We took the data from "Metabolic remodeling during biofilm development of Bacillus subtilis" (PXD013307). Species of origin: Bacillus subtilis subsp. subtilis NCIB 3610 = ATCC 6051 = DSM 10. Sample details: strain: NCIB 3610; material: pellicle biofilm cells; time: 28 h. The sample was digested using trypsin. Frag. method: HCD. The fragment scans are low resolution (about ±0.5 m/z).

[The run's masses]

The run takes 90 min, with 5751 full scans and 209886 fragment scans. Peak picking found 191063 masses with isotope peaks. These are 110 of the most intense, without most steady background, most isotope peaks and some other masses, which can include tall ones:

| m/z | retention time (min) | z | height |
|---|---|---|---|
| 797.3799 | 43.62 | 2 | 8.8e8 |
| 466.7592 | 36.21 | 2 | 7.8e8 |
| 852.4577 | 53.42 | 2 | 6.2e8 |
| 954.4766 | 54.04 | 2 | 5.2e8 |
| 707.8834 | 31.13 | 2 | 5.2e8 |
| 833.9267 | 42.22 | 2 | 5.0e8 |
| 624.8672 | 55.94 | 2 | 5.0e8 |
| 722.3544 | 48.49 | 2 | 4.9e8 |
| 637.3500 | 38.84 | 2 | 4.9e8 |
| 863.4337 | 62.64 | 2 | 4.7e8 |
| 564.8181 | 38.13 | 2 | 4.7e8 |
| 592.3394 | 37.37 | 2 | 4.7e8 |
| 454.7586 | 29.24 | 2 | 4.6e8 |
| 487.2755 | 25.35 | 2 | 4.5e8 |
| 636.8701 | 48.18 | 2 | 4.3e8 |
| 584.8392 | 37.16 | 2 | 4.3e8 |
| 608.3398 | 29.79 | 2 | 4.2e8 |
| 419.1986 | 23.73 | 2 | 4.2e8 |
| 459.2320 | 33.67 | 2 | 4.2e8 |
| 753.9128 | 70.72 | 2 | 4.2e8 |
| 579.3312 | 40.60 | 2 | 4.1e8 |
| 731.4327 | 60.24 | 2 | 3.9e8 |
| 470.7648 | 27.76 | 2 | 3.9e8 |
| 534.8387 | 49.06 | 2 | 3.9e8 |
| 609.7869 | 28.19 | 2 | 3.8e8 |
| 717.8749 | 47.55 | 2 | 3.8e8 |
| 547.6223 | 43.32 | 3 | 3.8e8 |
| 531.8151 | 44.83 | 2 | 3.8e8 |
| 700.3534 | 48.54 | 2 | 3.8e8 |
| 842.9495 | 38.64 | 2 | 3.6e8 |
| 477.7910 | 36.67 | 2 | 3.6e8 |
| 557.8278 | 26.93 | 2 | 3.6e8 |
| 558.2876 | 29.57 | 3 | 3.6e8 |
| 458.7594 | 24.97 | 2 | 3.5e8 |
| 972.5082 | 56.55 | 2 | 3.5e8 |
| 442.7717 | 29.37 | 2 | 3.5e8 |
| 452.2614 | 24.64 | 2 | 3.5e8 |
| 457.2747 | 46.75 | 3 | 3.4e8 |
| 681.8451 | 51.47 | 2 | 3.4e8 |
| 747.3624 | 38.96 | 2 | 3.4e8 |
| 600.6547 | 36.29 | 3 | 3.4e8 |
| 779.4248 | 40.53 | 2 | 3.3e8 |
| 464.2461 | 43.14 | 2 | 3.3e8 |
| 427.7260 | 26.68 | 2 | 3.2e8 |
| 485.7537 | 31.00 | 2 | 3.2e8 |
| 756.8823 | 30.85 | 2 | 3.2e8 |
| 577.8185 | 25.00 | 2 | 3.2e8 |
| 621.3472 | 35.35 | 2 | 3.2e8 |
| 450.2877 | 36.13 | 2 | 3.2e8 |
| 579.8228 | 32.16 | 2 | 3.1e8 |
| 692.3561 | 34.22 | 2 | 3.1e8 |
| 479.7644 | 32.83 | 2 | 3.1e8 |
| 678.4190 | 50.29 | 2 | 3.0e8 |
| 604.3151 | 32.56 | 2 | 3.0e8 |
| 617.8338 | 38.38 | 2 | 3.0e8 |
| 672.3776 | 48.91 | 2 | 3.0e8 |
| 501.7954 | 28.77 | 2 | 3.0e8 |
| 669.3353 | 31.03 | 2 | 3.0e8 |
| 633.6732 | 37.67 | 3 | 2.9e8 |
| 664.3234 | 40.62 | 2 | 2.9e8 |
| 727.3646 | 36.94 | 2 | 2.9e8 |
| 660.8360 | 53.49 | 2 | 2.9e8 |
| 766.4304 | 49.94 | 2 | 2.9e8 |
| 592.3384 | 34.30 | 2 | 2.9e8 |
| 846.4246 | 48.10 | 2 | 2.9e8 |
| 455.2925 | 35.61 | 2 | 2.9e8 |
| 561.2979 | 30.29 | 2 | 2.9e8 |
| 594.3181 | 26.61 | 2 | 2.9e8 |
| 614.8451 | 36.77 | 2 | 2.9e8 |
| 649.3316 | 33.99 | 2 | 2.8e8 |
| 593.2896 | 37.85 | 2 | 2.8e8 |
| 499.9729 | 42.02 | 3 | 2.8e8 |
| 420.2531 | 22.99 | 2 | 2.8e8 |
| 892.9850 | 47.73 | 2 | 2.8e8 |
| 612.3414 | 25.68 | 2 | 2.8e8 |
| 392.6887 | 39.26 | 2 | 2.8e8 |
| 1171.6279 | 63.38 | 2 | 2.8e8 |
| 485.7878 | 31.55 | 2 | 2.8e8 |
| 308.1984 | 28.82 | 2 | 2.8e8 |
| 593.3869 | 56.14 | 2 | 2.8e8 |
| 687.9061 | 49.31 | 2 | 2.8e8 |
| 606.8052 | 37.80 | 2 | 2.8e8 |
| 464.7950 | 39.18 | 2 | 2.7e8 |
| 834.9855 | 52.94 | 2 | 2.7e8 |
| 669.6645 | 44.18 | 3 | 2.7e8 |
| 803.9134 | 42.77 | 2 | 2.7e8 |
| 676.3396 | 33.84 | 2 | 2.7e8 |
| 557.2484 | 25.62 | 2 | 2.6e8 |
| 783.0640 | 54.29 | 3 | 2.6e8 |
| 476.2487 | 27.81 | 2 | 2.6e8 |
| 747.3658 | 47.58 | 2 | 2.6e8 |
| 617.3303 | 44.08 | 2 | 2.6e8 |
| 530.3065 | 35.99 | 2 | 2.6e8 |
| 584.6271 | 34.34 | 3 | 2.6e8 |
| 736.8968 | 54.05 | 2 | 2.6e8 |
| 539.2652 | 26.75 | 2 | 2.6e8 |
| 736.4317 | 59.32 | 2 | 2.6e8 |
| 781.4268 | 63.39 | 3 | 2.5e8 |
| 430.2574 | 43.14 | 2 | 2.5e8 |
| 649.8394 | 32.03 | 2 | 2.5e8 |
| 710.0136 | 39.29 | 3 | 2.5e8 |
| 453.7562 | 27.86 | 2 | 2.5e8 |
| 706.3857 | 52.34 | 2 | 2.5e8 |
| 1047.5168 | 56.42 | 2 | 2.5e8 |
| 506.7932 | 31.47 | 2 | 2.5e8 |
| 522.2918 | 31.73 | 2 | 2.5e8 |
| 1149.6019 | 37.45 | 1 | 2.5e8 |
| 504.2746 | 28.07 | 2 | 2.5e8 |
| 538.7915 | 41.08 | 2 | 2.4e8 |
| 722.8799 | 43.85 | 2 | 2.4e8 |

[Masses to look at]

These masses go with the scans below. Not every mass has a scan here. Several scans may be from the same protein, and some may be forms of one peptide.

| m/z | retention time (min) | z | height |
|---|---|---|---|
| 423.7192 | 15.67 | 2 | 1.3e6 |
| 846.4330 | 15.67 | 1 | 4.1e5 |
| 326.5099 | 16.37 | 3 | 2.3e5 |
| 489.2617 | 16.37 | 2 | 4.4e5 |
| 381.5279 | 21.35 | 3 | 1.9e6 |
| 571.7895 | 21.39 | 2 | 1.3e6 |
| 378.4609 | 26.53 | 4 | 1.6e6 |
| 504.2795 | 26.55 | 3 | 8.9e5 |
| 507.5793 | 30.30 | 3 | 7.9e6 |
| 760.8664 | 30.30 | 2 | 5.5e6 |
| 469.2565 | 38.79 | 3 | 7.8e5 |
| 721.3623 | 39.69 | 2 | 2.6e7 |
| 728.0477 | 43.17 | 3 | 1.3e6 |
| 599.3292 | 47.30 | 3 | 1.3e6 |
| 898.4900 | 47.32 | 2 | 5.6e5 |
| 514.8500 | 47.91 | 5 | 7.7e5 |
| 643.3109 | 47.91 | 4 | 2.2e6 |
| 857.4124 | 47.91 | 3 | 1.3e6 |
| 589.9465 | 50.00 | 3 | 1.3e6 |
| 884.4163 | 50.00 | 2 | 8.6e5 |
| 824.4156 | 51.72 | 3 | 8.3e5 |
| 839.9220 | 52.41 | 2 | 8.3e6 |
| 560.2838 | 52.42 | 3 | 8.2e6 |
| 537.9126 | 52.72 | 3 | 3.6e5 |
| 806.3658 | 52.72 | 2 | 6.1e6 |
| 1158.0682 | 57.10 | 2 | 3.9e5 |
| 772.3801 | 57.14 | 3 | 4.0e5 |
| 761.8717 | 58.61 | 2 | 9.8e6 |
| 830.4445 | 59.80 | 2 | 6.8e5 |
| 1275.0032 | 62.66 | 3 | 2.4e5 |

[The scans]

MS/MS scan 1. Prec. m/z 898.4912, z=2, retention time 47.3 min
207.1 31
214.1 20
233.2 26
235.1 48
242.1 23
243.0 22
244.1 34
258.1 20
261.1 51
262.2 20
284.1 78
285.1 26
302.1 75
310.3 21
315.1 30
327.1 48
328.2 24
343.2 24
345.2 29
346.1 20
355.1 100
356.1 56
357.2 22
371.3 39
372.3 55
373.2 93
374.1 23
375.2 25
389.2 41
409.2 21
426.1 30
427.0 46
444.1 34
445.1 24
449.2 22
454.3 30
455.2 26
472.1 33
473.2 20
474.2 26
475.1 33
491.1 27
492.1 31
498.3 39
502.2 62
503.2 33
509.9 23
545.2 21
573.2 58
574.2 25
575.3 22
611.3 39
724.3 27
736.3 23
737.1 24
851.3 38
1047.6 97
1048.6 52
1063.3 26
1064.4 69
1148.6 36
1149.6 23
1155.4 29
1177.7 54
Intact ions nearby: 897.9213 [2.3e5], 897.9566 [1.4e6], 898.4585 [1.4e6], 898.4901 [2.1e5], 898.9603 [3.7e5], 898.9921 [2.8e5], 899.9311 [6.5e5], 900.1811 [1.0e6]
Assignments:
| m/z | ion |
|---|---|
| 207.1 | a2 |
| 235.1 | b2 |
| 343.2 | y3-H2O |
| 498.3 | y4 |
| 502.2 | b5-NH3 |
| 611.3 | y5 |
| 724.3 | y6 |
| 1047.6 | y9 |
| 1048.6 | y9 M+1 |
| 1148.6 | y10 |
| 1149.6 | y10 M+1 |
Ranking: {"YAANVETPLLILHGER": "90%"}
Source protein: Uncharacterized peptidase YuxL (yuxL, P39839)

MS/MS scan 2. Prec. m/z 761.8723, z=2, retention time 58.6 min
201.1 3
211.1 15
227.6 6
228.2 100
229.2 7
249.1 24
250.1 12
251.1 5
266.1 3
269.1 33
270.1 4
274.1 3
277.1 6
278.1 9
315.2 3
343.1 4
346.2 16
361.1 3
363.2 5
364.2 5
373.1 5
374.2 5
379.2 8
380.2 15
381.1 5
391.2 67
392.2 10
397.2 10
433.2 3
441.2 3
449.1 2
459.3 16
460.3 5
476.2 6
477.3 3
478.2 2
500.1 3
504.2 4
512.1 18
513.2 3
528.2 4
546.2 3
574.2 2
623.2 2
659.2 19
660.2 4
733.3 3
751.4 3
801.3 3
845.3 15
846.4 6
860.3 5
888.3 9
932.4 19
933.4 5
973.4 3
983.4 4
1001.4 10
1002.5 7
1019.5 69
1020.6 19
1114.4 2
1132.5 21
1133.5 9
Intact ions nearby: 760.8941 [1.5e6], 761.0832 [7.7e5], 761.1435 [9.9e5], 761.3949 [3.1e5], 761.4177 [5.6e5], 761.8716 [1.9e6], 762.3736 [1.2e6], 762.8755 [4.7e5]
Assignments:
| m/z | ion |
|---|---|
| 211.1 | b2-NH3 |
| 228.2 | b2 |
| 269.1 | y2 |
| 363.2 | a3 |
| 373.1 | b3-H2O |
| 374.2 | b3-NH3 |
| 379.2 | y3-H2O |
| 380.2 | y3-NH3 |
| 381.1 | y3-NH3 M+1 |
| 391.2 | b3 |
| 392.2 | b3 M+1 |
| 397.2 | y3 |
| 476.2 | a4 |
| 504.2 | b4 |
| 512.1 | y4 |
| 513.2 | y4 M+1 |
| 574.2 | b5-NH3 |
| 659.2 | y5 |
| 845.3 | y6 |
| 932.4 | y7 |
| 933.4 | y7 M+1 |
| 1001.4 | y8-H2O |
| 1002.5 | y8-H2O M+1 |
| 1019.5 | y8 |
| 1020.6 | y8 M+1 |
| 1132.5 | y9 |
| 1133.5 | y9 M+1 |
Ranking: {"LNYISSWFDQHL": "99%"}
Source protein: Uncharacterized peptidase YuxL (yuxL, P39839)

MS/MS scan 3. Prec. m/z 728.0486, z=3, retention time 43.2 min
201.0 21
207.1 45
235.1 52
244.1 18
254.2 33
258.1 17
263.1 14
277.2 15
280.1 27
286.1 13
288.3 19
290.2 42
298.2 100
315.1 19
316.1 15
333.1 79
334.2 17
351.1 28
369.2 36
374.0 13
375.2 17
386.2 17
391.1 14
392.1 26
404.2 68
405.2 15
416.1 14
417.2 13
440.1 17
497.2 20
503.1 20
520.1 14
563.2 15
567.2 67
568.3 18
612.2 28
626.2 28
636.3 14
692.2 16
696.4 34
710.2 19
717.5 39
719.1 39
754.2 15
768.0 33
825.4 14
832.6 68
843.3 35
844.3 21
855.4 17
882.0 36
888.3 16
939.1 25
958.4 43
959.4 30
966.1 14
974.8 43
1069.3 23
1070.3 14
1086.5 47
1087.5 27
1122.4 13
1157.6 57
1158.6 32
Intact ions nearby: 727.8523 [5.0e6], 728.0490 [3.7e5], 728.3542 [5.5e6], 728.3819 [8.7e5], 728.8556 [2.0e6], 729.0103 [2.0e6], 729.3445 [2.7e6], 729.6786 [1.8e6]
Assignments:
| m/z | ion |
|---|---|
| 207.1 | a2 |
| 235.1 | b2 |
| 290.2 | y2 |
| 612.2 | y10 2+ |
| 717.5 | y12 2+ |
| 768.0 | y13 2+ |
| 832.6 | y14 2+ |
| 882.0 | y15 2+ |
| 939.1 | y16 2+ |
| 974.8 | y17 2+ |
Ranking: {"YAANVETPLLILHGERDDR": "99%"}
Source protein: Uncharacterized peptidase YuxL (yuxL, P39839)

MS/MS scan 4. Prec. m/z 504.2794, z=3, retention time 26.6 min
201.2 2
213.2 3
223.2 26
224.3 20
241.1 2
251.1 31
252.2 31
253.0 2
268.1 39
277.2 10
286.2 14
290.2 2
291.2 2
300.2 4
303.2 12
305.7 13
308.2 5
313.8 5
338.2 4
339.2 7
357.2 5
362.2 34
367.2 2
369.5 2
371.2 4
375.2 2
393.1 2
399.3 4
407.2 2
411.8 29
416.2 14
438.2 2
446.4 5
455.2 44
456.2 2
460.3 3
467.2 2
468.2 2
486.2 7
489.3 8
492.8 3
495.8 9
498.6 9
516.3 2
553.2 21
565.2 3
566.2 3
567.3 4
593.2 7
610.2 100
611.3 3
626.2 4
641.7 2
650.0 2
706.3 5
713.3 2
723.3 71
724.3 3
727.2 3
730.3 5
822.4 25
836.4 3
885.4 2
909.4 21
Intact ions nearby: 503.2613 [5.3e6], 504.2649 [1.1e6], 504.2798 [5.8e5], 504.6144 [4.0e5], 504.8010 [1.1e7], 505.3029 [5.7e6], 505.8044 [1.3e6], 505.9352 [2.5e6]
Assignments:
| m/z | ion |
|---|---|
| 213.2 | b2 |
| 375.2 | y3 |
| 489.3 | y4 |
| 626.2 | y5 |
| 885.4 | b8 |
Ranking: {"LVRFPNASHNLSR": "90%"}
Source protein: Uncharacterized peptidase YuxL (yuxL, P39839)

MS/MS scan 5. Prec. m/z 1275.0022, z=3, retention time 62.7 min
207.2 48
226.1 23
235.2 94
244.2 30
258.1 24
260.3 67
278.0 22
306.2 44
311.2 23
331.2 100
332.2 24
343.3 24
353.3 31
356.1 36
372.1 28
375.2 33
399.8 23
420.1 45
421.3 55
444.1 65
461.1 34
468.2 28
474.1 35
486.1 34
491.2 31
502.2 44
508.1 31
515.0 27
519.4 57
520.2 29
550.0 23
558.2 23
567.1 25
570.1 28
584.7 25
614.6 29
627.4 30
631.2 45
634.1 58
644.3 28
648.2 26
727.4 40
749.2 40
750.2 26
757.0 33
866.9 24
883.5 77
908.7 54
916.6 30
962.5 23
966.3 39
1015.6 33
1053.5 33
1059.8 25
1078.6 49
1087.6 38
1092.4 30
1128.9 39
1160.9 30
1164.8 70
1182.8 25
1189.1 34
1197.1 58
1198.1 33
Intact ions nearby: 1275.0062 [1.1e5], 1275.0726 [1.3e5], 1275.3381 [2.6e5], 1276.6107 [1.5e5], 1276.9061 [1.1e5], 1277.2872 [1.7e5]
Assignments:
| m/z | ion |
|---|---|
| 207.2 | a2 |
| 235.2 | b2 |
| 260.3 | y2 |
| 306.2 | b3 |
| 331.2 | y3 |
| 420.1 | b4 |
| 444.1 | y4 |
| 519.4 | b5 |
| 648.2 | b6 |
| 749.2 | b7 |
| 908.7 | y15 2+ |
| 966.3 | y16 2+ |
| 1078.6 | b28 3+ |
| 1160.9 | y10 |
| 1197.1 | y31 3+ |
Ranking: {"YAANVETPLLILHGERDDRC(cam)PIEQAEQLFIALK": "90%"}
Source protein: Uncharacterized peptidase YuxL (yuxL, P39839)

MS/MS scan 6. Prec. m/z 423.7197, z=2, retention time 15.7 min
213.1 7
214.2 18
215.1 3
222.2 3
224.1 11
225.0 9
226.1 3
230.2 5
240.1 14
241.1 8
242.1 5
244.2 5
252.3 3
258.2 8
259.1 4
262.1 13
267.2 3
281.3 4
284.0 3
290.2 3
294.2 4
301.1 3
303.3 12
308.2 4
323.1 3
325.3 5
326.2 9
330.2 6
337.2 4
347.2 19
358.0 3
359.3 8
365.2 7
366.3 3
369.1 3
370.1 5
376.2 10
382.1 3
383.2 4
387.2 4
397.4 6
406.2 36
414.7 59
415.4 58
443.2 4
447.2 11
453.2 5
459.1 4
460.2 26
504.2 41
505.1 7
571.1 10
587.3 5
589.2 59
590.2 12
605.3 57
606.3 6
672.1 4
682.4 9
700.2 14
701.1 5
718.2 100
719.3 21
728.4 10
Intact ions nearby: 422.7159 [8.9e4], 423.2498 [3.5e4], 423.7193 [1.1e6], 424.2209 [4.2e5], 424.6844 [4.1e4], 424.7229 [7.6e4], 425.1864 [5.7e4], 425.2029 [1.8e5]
Assignments:
| m/z | ion |
|---|---|
| 214.2 | a2 |
| 224.1 | b2-H2O |
| 242.1 | b2 |
| 262.1 | y2 |
| 303.3 | y6 2+ |
| 326.2 | b3-NH3 |
| 376.2 | y3 |
| 382.1 | b4-H2O |
| 383.2 | b4-NH3 |
| 414.7 | precursor-H2O 2+ |
| 443.2 | a5 |
| 447.2 | y4 |
| 453.2 | b5-H2O |
| 504.2 | y5 |
| 505.1 | y5 M+1 |
| 587.3 | y6-H2O |
| 605.3 | y6 |
| 606.3 | y6 M+1 |
| 700.2 | b7 |
| 701.1 | b7 M+1 |
| 718.2 | y7 |
| 719.3 | y7 M+1 |
Ranking: {"QLTGANDK": "98%"}
Source protein: Uncharacterized peptidase YuxL (yuxL, P39839)

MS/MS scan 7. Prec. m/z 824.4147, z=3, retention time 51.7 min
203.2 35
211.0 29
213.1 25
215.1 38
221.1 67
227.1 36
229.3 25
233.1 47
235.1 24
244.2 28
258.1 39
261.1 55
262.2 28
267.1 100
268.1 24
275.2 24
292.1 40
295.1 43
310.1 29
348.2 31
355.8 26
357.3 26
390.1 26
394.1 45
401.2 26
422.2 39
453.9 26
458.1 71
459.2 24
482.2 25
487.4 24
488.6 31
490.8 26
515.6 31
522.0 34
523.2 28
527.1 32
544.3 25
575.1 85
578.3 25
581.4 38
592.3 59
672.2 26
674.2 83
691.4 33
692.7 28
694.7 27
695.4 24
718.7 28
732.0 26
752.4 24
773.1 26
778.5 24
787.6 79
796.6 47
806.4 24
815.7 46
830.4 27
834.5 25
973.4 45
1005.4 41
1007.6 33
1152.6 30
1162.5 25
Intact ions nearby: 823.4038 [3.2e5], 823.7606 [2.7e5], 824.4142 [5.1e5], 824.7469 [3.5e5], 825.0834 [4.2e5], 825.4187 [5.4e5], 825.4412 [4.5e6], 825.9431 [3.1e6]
Assignments:
| m/z | ion |
|---|---|
| 310.1 | b3-NH3 |
| 390.1 | y3 |
| 394.1 | y7 2+ |
| 487.4 | y8 2+ |
| 527.1 | b5 |
| 544.3 | y9 2+ |
| 575.1 | y5 |
| 674.2 | y6 |
| 692.7 | b14 2+ |
| 973.4 | y8 |
| 1005.4 | b11 |
Ranking: {"RLGVTGGSYGGFMTNWIVGQTNR": "90%"}
Source protein: Uncharacterized peptidase YuxL (yuxL, P39839)

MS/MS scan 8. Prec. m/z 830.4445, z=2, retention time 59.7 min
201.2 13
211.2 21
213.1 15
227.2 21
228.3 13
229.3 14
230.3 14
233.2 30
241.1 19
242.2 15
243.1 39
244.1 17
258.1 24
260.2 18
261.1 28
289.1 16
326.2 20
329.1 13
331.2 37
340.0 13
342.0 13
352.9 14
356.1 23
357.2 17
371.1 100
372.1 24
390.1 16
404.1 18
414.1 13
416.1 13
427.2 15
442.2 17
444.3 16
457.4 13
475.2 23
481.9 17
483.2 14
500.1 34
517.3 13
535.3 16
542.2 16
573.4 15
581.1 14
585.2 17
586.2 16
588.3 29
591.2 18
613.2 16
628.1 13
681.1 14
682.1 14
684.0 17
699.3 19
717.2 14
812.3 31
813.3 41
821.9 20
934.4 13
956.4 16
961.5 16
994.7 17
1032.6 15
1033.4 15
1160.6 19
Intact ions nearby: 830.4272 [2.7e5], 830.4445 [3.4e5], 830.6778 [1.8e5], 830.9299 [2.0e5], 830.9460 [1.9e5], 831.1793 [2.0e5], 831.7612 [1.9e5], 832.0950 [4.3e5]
Relative to scan 5, this peptide measures about 2163.11 Da lighter. The peaks in common include that scan's y2, y3, y4 and y10.
Assignments:
| m/z | ion |
|---|---|
| 243.1 | y2-NH3 |
| 258.1 | b2 |
| 260.2 | y2 |
| 331.2 | y3 |
| 371.1 | b3 |
| 372.1 | b3 M+1 |
| 444.3 | y4 |
| 500.1 | b4 |
| 573.4 | y5-H2O |
| 591.2 | y5 |
| 699.3 | b6 |
| 956.4 | b8 |
| 961.5 | y8 |
| 1032.6 | y9 |
| 1160.6 | y10 |
Ranking: {"C(cam)PIEQAEQLFIALK": "99%"}
Source protein: Uncharacterized peptidase YuxL (yuxL, P39839)

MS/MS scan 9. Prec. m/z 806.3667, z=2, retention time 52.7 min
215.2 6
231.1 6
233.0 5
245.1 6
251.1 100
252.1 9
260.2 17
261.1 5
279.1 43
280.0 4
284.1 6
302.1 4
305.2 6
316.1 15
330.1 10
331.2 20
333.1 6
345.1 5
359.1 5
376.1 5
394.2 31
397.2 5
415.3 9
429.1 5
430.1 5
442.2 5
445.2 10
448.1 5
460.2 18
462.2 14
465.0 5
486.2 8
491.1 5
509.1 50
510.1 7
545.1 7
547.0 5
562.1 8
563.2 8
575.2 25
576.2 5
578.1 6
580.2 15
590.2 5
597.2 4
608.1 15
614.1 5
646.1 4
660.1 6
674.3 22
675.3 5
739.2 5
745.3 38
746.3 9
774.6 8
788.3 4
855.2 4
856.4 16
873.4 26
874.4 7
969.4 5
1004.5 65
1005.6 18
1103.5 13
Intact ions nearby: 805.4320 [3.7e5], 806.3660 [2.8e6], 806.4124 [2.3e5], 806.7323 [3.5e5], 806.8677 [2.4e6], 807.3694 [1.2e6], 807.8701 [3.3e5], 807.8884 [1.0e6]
Assignments:
| m/z | ion |
|---|---|
| 251.1 | a2 |
| 260.2 | y2 |
| 279.1 | b2 |
| 331.2 | y3 |
| 376.1 | b3-H2O |
| 394.2 | b3 |
| 442.2 | y4-H2O |
| 460.2 | y4 |
| 491.1 | b4-H2O |
| 509.1 | b4 |
| 510.1 | b4 M+1 |
| 575.2 | y5 |
| 576.2 | y5 M+1 |
| 580.2 | a5 |
| 590.2 | b5-H2O |
| 608.1 | b5 |
| 674.3 | y6 |
| 675.3 | y6 M+1 |
| 739.2 | b6 |
| 745.3 | y7 |
| 746.3 | y7 M+1 |
| 856.4 | y8-NH3 |
| 873.4 | y8 |
| 874.4 | y8 M+1 |
| 1004.5 | y9 |
| 1005.6 | y9 M+1 |
| 1103.5 | y10 |
Ranking: {"DYDDVMQAVDEAIK": "99%"}
Source protein: Uncharacterized peptidase YuxL (yuxL, P39839)

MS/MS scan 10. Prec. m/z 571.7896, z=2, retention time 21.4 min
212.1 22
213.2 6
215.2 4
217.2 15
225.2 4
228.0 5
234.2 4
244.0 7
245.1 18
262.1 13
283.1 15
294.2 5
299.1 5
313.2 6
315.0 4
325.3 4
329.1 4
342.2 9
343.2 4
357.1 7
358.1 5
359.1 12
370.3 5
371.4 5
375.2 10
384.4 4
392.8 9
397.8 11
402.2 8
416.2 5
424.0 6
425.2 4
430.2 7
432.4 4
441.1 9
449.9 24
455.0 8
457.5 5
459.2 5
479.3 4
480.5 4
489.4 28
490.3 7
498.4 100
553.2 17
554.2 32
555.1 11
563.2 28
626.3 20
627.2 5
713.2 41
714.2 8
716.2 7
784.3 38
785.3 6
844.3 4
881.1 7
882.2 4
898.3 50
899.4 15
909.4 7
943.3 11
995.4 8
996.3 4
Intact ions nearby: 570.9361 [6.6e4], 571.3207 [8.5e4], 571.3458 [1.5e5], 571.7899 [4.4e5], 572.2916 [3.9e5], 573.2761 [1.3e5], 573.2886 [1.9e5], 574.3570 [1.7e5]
Assignments:
| m/z | ion |
|---|---|
| 217.2 | a2 |
| 244.0 | y2-H2O |
| 245.1 | b2 |
| 262.1 | y2 |
| 342.2 | b3-NH3 |
| 359.1 | b3 |
| 375.2 | y3 |
| 392.8 | y7 2+ |
| 402.2 | a4 |
| 430.2 | b4 |
| 449.9 | y8 2+ |
| 489.4 | y9-H2O 2+ or y4 |
| 498.4 | y9 2+ |
| 626.3 | y5 |
| 627.2 | y5 M+1 |
| 713.2 | y6 |
| 714.2 | y6 M+1 |
| 784.3 | y7 |
| 785.3 | y7 M+1 |
| 898.3 | y8 |
| 899.4 | y8 M+1 |
| 995.4 | y9 |
| 996.3 | y9 M+1 |
Ranking: {"FPNASHNLSR": "99%"}
Source protein: Uncharacterized peptidase YuxL (yuxL, P39839)

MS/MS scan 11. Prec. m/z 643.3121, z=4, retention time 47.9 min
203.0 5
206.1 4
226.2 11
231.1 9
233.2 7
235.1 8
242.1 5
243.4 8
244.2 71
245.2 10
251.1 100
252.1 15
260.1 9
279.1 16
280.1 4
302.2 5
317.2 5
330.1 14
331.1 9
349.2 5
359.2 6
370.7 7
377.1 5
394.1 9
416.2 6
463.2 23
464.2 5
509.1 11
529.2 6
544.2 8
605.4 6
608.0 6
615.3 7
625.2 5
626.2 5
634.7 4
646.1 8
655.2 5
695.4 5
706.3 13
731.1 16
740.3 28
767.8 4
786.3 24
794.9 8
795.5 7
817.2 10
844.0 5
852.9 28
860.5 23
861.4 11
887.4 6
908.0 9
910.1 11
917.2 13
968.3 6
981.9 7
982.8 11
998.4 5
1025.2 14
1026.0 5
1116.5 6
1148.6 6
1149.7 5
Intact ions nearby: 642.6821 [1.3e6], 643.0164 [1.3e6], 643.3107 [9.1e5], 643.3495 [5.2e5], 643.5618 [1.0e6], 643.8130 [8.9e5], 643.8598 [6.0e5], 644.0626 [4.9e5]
Against scan 9, the neutral mass is about 958.50 Da heavier. Shared peaks include that scan's b2, b3 and b4.
Assignments:
| m/z | ion |
|---|---|
| 226.2 | y2-H2O |
| 244.2 | y2 |
| 251.1 | a2 |
| 279.1 | b2 |
| 359.2 | y3 |
| 394.1 | b3 |
| 509.1 | b4 |
| 706.3 | y6 |
| 817.2 | y14 2+ |
| 852.9 | y15 2+ |
Ranking: {"DYDDVMQAVDEAIKRDPHIDPK": "99%"}
Source protein: Uncharacterized peptidase YuxL (yuxL, P39839)

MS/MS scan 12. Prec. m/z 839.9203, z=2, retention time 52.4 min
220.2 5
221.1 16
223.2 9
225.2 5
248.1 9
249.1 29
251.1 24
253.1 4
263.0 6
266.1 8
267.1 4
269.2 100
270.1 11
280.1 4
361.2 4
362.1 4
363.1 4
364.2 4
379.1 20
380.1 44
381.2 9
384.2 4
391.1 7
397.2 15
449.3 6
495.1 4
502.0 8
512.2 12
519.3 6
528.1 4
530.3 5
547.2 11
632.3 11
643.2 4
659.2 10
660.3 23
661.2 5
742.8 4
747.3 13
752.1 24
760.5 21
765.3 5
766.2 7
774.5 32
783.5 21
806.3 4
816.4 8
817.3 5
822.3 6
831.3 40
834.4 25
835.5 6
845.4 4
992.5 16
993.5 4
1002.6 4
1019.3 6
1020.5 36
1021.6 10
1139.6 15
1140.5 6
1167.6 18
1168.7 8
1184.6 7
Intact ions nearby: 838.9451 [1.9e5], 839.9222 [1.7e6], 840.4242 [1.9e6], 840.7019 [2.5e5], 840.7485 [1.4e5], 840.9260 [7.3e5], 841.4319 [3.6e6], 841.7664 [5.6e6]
Against scan 2, the neutral mass is about 156.10 Da heavier. Recurring here: scan 2's y2, y3, y4, y5, y6 and y8. Shifted by that mass: scan 2's b2 to 384.2 (b3 here), b3 to 547.2 (b4 here), b4 to 660.3 (b5 here).
Assignments:
| m/z | ion |
|---|---|
| 251.1 | y2-H2O |
| 253.1 | b2-NH3 |
| 269.2 | y2 |
| 379.1 | y3-H2O |
| 380.1 | y3-NH3 |
| 381.2 | y3-NH3 M+1 |
| 384.2 | b3 |
| 397.2 | y3 |
| 495.1 | y4-NH3 |
| 512.2 | y4 |
| 519.3 | a4 |
| 530.3 | b4-NH3 |
| 547.2 | b4 |
| 632.3 | a5 |
| 643.2 | b5-NH3 |
| 659.2 | y5 |
| 660.3 | b5 |
| 661.2 | b5 M+1 |
| 747.3 | b6 |
| 774.5 | b12 2+ |
| 816.4 | b7-H2O |
| 831.3 | precursor-H2O 2+ |
| 834.4 | b7 |
| 835.5 | b7 M+1 |
| 845.4 | y6 |
| 992.5 | a8 |
| 1002.6 | b8-H2O |
| 1019.3 | y8 |
| 1020.5 | b8 |
| 1021.6 | b8 M+1 |
| 1139.6 | a9 |
| 1167.6 | b9 |
| 1168.7 | b9 M+1 |
Ranking: {"RLNYISSWFDQHL": "99%"}
Source protein: Uncharacterized peptidase YuxL (yuxL, P39839)

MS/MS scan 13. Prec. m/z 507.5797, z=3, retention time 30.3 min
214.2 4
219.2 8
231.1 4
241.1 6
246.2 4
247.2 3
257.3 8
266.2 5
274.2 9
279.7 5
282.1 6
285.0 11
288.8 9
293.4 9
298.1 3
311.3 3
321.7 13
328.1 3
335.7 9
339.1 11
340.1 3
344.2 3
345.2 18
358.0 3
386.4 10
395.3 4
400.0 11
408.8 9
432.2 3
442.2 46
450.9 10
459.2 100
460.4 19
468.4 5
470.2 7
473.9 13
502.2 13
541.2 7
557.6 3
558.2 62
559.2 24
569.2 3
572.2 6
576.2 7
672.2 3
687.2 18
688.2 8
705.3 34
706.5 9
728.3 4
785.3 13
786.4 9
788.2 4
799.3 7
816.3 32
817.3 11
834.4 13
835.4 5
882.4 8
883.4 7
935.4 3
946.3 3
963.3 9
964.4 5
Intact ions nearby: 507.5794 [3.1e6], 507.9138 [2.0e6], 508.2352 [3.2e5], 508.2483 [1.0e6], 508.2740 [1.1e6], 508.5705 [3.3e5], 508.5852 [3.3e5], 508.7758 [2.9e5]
Assignments:
| m/z | ion |
|---|---|
| 274.2 | y2 |
| 279.7 | y5 2+ |
| 282.1 | b3 |
| 328.1 | y3-NH3 |
| 339.1 | b4 |
| 345.2 | y3 |
| 408.8 | b8 2+ or y7-H2O 2+ |
| 442.2 | y4-NH3 |
| 459.2 | y4 |
| 460.4 | y4 M+1 |
| 502.2 | b5 |
| 558.2 | y5 |
| 687.2 | b7 |
| 688.2 | b7 M+1 |
| 705.3 | y6 |
| 706.5 | y6 M+1 |
| 799.3 | b8-NH3 |
| 816.3 | b8 |
| 817.3 | b8 M+1 |
| 834.4 | y7 |
| 835.4 | y7 M+1 |
| 946.3 | b9-NH3 |
| 963.3 | b9 |
| 964.4 | b9 M+1 |
Ranking: {"GSHGYGQEFVNAVR": "99%"}
Source protein: Uncharacterized peptidase YuxL (yuxL, P39839)

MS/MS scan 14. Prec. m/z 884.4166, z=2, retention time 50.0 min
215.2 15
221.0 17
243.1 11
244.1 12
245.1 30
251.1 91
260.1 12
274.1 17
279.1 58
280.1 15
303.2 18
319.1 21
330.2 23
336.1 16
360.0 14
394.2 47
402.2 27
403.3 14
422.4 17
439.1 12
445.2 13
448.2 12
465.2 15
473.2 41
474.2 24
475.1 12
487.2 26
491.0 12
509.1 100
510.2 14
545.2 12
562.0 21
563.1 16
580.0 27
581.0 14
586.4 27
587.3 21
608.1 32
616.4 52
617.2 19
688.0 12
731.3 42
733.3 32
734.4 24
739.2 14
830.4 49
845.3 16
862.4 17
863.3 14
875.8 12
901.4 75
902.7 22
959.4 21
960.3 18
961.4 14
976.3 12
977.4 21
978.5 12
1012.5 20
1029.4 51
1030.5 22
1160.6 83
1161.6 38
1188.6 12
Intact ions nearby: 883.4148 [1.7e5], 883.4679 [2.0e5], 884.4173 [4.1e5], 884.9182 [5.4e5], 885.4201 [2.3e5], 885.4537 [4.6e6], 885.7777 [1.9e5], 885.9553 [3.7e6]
Compared with scan 9, the neutral mass is about 156.10 Da heavier. Recurring here: scan 9's b2, b3, b4, b5 and b6. Moved by the same mass: scan 9's y3 to 487.2 (y4 here), y4 to 616.4 (y5 here), y5 to 731.3 (y6 here), y6 to 830.4 (y7 here), y7 to 901.4 (y8 here).
Assignments:
| m/z | ion |
|---|---|
| 251.1 | a2 |
| 279.1 | b2 |
| 303.2 | y2 |
| 394.2 | b3 |
| 487.2 | y4 |
| 491.0 | b4-H2O |
| 509.1 | b4 |
| 510.2 | b4 M+1 |
| 608.1 | b5 |
| 616.4 | y5 |
| 617.2 | y5 M+1 |
| 688.0 | y12 2+ |
| 731.3 | y6 |
| 739.2 | b6 |
| 830.4 | y7 |
| 901.4 | y8 |
| 1012.5 | y9-NH3 |
| 1029.4 | y9 |
| 1030.5 | y9 M+1 |
| 1160.6 | y10 |
| 1161.6 | y10 M+1 |
Ranking: {"DYDDVMQAVDEAIKR": "99%"}
Source protein: Uncharacterized peptidase YuxL (yuxL, P39839)

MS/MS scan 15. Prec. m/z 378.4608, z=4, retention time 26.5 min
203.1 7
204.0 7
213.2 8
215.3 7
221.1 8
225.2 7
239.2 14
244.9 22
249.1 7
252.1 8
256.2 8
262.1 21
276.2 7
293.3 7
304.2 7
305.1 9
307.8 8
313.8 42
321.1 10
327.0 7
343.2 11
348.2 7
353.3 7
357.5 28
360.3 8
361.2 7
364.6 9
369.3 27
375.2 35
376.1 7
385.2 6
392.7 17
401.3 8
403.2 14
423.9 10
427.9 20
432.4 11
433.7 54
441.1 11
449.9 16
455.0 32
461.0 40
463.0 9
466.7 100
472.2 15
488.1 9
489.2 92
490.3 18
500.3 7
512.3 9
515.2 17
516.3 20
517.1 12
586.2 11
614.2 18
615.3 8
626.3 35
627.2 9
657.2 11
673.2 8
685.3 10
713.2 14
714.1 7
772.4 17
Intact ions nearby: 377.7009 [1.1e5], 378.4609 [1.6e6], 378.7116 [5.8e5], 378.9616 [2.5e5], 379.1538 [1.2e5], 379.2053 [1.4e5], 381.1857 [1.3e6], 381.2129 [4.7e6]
The same neutral mass as scan 4, at another charge and at about the same time. The peaks in common include scan 4's b2, y3, y4 and y5.
Assignments:
| m/z | ion |
|---|---|
| 213.2 | b2 |
| 262.1 | y2 |
| 313.8 | y5 2+ |
| 348.2 | y6-H2O 2+ |
| 357.5 | y6 2+ |
| 364.6 | b6 2+ |
| 375.2 | y3 |
| 376.1 | y3 M+1 |
| 392.7 | y7 2+ |
| 433.7 | y11 3+ |
| 449.9 | y8 2+ |
| 466.7 | y12 3+ |
| 472.2 | y4-NH3 |
| 489.2 | y4 |
| 490.3 | y4 M+1 |
| 512.3 | b9 2+ |
| 516.3 | b4 |
| 626.3 | y5 |
| 627.2 | y5 M+1 |
Ranking: {"LVRFPNASHNLSR": "99%"}
Source protein: Uncharacterized peptidase YuxL (yuxL, P39839)

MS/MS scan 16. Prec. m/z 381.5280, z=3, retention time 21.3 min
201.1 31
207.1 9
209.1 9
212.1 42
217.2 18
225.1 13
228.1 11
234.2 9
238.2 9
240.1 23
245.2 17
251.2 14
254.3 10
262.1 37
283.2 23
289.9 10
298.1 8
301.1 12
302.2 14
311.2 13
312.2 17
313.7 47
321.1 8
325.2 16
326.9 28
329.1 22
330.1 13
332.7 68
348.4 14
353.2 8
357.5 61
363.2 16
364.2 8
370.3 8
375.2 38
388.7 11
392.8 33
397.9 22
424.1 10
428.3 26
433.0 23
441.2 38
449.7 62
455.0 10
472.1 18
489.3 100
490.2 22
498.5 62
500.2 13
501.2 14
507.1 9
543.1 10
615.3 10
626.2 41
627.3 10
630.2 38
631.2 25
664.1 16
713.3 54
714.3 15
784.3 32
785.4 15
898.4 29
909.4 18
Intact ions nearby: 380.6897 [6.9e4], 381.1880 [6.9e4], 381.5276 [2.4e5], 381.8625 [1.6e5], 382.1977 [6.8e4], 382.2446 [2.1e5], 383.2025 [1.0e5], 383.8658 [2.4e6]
The same neutral mass as scan 10, at another charge and at about the same time. Shared peaks include that scan's y3, y5, y6, y7, y7 2+, y8, y8 2+ and y9 2+.
Assignments:
| m/z | ion |
|---|---|
| 262.1 | y2 |
| 313.7 | y5 2+ |
| 332.7 | y9 3+ |
| 357.5 | y6 2+ |
| 375.2 | y3 |
| 392.8 | y7 2+ |
| 441.2 | b8 2+ |
| 449.7 | y8 2+ |
| 489.3 | y4 |
| 490.2 | y4 M+1 |
| 498.5 | y9 2+ |
| 626.2 | y5 |
| 627.3 | y5 M+1 |
| 713.3 | y6 |
| 714.3 | y6 M+1 |
| 784.3 | y7 |
| 785.4 | y7 M+1 |
| 898.4 | y8 |
Ranking: {"FPNASHNLSR": "99%"}
Source protein: Uncharacterized peptidase YuxL (yuxL, P39839)

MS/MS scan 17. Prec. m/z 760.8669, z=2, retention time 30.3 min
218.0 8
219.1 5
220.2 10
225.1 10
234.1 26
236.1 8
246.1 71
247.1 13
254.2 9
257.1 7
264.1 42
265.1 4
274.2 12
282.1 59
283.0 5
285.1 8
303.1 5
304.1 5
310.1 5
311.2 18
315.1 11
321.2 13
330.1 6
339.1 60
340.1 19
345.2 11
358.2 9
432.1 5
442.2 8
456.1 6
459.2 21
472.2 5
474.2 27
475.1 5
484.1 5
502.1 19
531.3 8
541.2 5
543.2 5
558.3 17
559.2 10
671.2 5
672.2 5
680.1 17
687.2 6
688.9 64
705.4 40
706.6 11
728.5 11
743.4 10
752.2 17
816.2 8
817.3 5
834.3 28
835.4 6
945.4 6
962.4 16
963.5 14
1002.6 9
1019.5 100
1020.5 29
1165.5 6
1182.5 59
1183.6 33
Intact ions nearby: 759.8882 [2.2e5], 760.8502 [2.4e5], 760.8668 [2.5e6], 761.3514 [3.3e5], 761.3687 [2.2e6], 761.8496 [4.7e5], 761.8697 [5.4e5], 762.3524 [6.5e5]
The same neutral mass as scan 13, at another charge and at about the same time. The peaks in common include that scan's b7, b8, y2, y3, y4, y5, y6 and y7.
Assignments:
| m/z | ion |
|---|---|
| 254.2 | a3 |
| 257.1 | y2-NH3 |
| 264.1 | b3-H2O |
| 274.2 | y2 |
| 282.1 | b3 |
| 321.2 | b4-H2O |
| 339.1 | b4 |
| 345.2 | y3 |
| 442.2 | y4-NH3 |
| 459.2 | y4 |
| 474.2 | a5 |
| 484.1 | b5-H2O |
| 502.1 | b5 |
| 531.3 | a6 |
| 558.3 | y5 |
| 687.2 | b7 |
| 688.9 | y12 2+ |
| 705.4 | y6 |
| 816.2 | b8 |
| 834.3 | y7 |
| 835.4 | y7 M+1 |
| 962.4 | y8 |
| 1002.6 | y9-NH3 |
| 1019.5 | y9 |
| 1020.5 | y9 M+1 |
| 1165.5 | y10-NH3 |
| 1182.5 | y10 |
| 1183.6 | y10 M+1 |
Ranking: {"GSHGYGQEFVNAVR": "99%"}
Source protein: Uncharacterized peptidase YuxL (yuxL, P39839)

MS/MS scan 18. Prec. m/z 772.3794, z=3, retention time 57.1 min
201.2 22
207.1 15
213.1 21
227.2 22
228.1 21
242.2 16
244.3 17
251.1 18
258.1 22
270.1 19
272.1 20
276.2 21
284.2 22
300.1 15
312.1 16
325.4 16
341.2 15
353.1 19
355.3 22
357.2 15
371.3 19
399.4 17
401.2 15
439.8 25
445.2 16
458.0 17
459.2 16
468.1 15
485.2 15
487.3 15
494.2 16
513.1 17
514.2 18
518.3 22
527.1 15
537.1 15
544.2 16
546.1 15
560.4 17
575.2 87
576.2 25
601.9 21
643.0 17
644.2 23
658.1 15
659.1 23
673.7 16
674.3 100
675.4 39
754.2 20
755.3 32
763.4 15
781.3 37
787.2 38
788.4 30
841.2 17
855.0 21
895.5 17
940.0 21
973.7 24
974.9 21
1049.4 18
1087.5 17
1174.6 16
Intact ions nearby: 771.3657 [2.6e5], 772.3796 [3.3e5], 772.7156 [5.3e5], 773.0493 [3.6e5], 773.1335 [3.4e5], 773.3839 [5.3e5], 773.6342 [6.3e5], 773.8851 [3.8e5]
Compared with scan 7, this peptide measures about 156.11 Da lighter. Shared peaks include scan 7's y5, y6 and y8 2+. Moved by the same mass: scan 7's b5 to 371.3 (b4 here).
Assignments:
| m/z | ion |
|---|---|
| 242.2 | a3 |
| 270.1 | b3 |
| 272.1 | y2-NH3 |
| 371.3 | b4 |
| 485.2 | b6 |
| 487.3 | y8 2+ |
| 518.3 | y4 |
| 575.2 | y5 |
| 576.2 | y5 M+1 |
| 674.3 | y6 |
| 675.4 | y6 M+1 |
| 787.2 | y7 |
| 1087.5 | y9 |
Ranking: {"LGVTGGSYGGFMTNWIVGQTNR": "90%"}
Source protein: Uncharacterized peptidase YuxL (yuxL, P39839)

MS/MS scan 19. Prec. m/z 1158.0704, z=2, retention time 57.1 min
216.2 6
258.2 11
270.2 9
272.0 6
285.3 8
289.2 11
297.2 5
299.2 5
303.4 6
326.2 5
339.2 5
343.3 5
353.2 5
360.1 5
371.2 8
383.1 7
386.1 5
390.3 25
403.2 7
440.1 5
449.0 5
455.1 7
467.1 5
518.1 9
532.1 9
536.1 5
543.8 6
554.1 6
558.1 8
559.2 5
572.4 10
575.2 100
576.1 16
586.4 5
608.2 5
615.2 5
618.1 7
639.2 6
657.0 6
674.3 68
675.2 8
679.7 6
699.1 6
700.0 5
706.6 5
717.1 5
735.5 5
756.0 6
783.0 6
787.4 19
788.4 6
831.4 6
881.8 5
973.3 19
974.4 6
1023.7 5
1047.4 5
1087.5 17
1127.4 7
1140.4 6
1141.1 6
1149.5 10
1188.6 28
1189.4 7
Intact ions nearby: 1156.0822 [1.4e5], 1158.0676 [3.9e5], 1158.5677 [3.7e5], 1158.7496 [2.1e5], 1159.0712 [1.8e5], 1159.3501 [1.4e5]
The same neutral mass as scan 18, in a different charge state and at about the same time. The peaks in common include scan 18's b3, b4, y4, y5, y6, y7 and y9.
Assignments:
| m/z | ion |
|---|---|
| 270.2 | b3 |
| 272.0 | y2-NH3 |
| 289.2 | y2 |
| 343.3 | a4 |
| 353.2 | b4-H2O |
| 371.2 | b4 |
| 390.3 | y3 |
| 467.1 | b6-H2O |
| 518.1 | y4 |
| 558.1 | y5-NH3 |
| 572.4 | b7 |
| 575.2 | y5 |
| 576.1 | y5 M+1 |
| 674.3 | y6 |
| 675.2 | y6 M+1 |
| 735.5 | b8 |
| 787.4 | y7 |
| 788.4 | y7 M+1 |
| 831.4 | b10-H2O |
| 973.3 | y8 |
| 974.4 | y8 M+1 |
| 1087.5 | y9 |
| 1127.4 | b12 |
| 1188.6 | y10 |
| 1189.4 | y10 M+1 |
Ranking: {"LGVTGGSYGGFMTNWIVGQTNR": "99%"}
Source protein: Uncharacterized peptidase YuxL (yuxL, P39839)

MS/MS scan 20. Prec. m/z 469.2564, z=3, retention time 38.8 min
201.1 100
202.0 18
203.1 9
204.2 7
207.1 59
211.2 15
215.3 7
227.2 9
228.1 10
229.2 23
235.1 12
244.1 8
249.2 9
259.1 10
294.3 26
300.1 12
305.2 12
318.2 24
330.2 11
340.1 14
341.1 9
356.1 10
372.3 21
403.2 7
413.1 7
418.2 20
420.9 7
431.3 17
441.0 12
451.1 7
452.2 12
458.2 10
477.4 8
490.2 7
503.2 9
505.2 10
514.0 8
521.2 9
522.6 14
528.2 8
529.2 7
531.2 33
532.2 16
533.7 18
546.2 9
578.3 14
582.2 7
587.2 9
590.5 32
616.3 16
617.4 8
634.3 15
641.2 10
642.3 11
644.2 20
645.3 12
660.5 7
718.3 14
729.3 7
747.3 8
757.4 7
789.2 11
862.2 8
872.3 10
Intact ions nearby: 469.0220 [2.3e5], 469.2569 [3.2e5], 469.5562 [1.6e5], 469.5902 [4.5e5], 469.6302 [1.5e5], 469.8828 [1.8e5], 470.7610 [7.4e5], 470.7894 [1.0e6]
Assignments: nothing assigned
Ranking: none found

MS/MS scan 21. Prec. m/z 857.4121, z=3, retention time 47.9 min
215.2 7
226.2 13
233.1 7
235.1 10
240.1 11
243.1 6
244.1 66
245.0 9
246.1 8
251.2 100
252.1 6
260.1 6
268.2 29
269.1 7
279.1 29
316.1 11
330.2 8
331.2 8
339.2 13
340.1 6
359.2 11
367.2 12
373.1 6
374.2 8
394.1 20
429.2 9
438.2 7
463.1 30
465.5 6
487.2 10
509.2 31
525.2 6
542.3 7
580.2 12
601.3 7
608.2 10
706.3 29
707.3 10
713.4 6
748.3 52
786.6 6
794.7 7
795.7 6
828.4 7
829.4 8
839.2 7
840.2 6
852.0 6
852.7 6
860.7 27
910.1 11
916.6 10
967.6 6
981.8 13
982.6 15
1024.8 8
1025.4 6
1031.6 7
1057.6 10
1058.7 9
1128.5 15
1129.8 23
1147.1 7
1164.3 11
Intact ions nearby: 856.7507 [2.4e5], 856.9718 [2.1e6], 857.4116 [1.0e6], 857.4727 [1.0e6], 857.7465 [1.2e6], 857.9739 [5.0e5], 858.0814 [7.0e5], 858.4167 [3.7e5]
Same neutral mass as scan 11, in a different charge state and at about the same time. Recurring here: that scan's b2, b3, b4, y2, y3, y6 and y15 2+.
Assignments:
| m/z | ion |
|---|---|
| 226.2 | y2-H2O |
| 244.1 | y2 |
| 251.2 | a2 |
| 279.1 | b2 |
| 359.2 | y3 |
| 394.1 | b3 |
| 509.2 | b4 |
| 580.2 | a5 |
| 608.2 | b5 |
| 706.3 | y6 |
| 707.3 | y6 M+1 |
| 852.7 | y15 2+ |
| 916.6 | y16 2+ |
| 981.8 | b17 2+ or y17 2+ |
| 1031.6 | y18 2+ |
| 1147.1 | y20 2+ |
| 1164.3 | b20 2+ |
Ranking: {"DYDDVMQAVDEAIKRDPHIDPK": "90%"}
Source protein: Uncharacterized peptidase YuxL (yuxL, P39839)

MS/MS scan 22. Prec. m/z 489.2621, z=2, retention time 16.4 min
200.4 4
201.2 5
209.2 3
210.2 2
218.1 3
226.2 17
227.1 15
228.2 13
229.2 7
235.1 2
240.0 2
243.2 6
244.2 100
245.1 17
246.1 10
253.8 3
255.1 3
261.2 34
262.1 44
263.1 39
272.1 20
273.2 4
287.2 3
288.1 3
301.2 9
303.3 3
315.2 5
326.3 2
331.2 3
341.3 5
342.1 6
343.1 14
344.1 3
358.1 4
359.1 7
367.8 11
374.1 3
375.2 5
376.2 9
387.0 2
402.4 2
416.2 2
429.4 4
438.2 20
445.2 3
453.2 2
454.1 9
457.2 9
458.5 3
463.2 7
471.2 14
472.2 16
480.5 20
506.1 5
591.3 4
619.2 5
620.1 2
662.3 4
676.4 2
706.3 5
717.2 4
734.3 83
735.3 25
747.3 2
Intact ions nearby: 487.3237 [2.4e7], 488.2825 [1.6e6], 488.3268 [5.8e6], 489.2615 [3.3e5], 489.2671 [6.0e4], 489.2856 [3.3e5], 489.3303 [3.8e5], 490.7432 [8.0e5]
Relative to scan 21, this peptide measures about 1592.70 Da lighter. Recurring here: scan 21's y2 and y3. Moved by the same mass, divided by the ion's charge: that scan's b20 2+ to 367.8 (b6 2+ here).
Assignments:
| m/z | ion |
|---|---|
| 244.2 | y2 |
| 255.1 | b2-NH3 |
| 272.1 | b2 |
| 342.1 | y3-NH3 |
| 359.1 | y3 |
| 367.8 | b6 2+ |
| 472.2 | y4 |
| 480.5 | precursor-H2O 2+ |
| 506.1 | b4 |
| 619.2 | b5 |
| 620.1 | b5 M+1 |
| 734.3 | b6 |
| 735.3 | b6 M+1 |
Ranking: {"RDPHIDPK": "95%"}
Source protein: Uncharacterized peptidase YuxL (yuxL, P39839)

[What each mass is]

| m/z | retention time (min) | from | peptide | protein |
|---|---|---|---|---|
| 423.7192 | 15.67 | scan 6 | QLTGANDK | yuxL |
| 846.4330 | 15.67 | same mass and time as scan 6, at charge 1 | QLTGANDK | yuxL |
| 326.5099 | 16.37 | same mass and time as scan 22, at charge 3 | RDPHIDPK | yuxL |
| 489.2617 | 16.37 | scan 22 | RDPHIDPK | yuxL |
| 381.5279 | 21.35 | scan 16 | FPNASHNLSR | yuxL |
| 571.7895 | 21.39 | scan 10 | FPNASHNLSR | yuxL |
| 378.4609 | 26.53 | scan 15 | LVRFPNASHNLSR | yuxL |
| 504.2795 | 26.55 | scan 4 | LVRFPNASHNLSR | yuxL |
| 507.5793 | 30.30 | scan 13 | GSHGYGQEFVNAVR | yuxL |
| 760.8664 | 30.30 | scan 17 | GSHGYGQEFVNAVR | yuxL |
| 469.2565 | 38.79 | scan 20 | unknown | - |
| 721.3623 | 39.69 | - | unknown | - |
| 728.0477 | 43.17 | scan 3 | YAANVETPLLILHGERDDR | yuxL |
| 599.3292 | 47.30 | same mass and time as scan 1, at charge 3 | YAANVETPLLILHGER | yuxL |
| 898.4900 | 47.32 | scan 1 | YAANVETPLLILHGER | yuxL |
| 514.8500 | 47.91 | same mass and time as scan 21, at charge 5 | DYDDVMQAVDEAIKRDPHIDPK | yuxL |
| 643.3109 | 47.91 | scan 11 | DYDDVMQAVDEAIKRDPHIDPK | yuxL |
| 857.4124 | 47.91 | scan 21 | DYDDVMQAVDEAIKRDPHIDPK | yuxL |
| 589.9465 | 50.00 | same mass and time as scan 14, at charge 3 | DYDDVMQAVDEAIKR | yuxL |
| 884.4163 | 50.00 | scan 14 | DYDDVMQAVDEAIKR | yuxL |
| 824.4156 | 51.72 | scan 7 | RLGVTGGSYGGFMTNWIVGQTNR | yuxL |
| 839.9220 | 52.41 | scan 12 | RLNYISSWFDQHL | yuxL |
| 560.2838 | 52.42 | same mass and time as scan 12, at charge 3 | RLNYISSWFDQHL | yuxL |
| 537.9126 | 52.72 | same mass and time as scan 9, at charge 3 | DYDDVMQAVDEAIK | yuxL |
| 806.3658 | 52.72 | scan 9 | DYDDVMQAVDEAIK | yuxL |
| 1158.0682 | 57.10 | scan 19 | LGVTGGSYGGFMTNWIVGQTNR | yuxL |
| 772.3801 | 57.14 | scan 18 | LGVTGGSYGGFMTNWIVGQTNR | yuxL |
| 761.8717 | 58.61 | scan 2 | LNYISSWFDQHL | yuxL |
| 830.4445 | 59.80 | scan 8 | C(cam)PIEQAEQLFIALK | yuxL |
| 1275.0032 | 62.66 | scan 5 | YAANVETPLLILHGERDDRC(cam)PIEQAEQLFIALK | yuxL |

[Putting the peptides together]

- Scans 1, 2, 3, 4, 5, 6, 7, 8, 9, 10, 11, 12, 13, 14, 15, 16, 17, 18, 19, 21 and 22: 16 peptides of Uncharacterized peptidase YuxL (yuxL, P39839). These scans cover residues 384-391, 469-482, 489-533, 583-615, 623-635 and 645-657 of its 657 residues.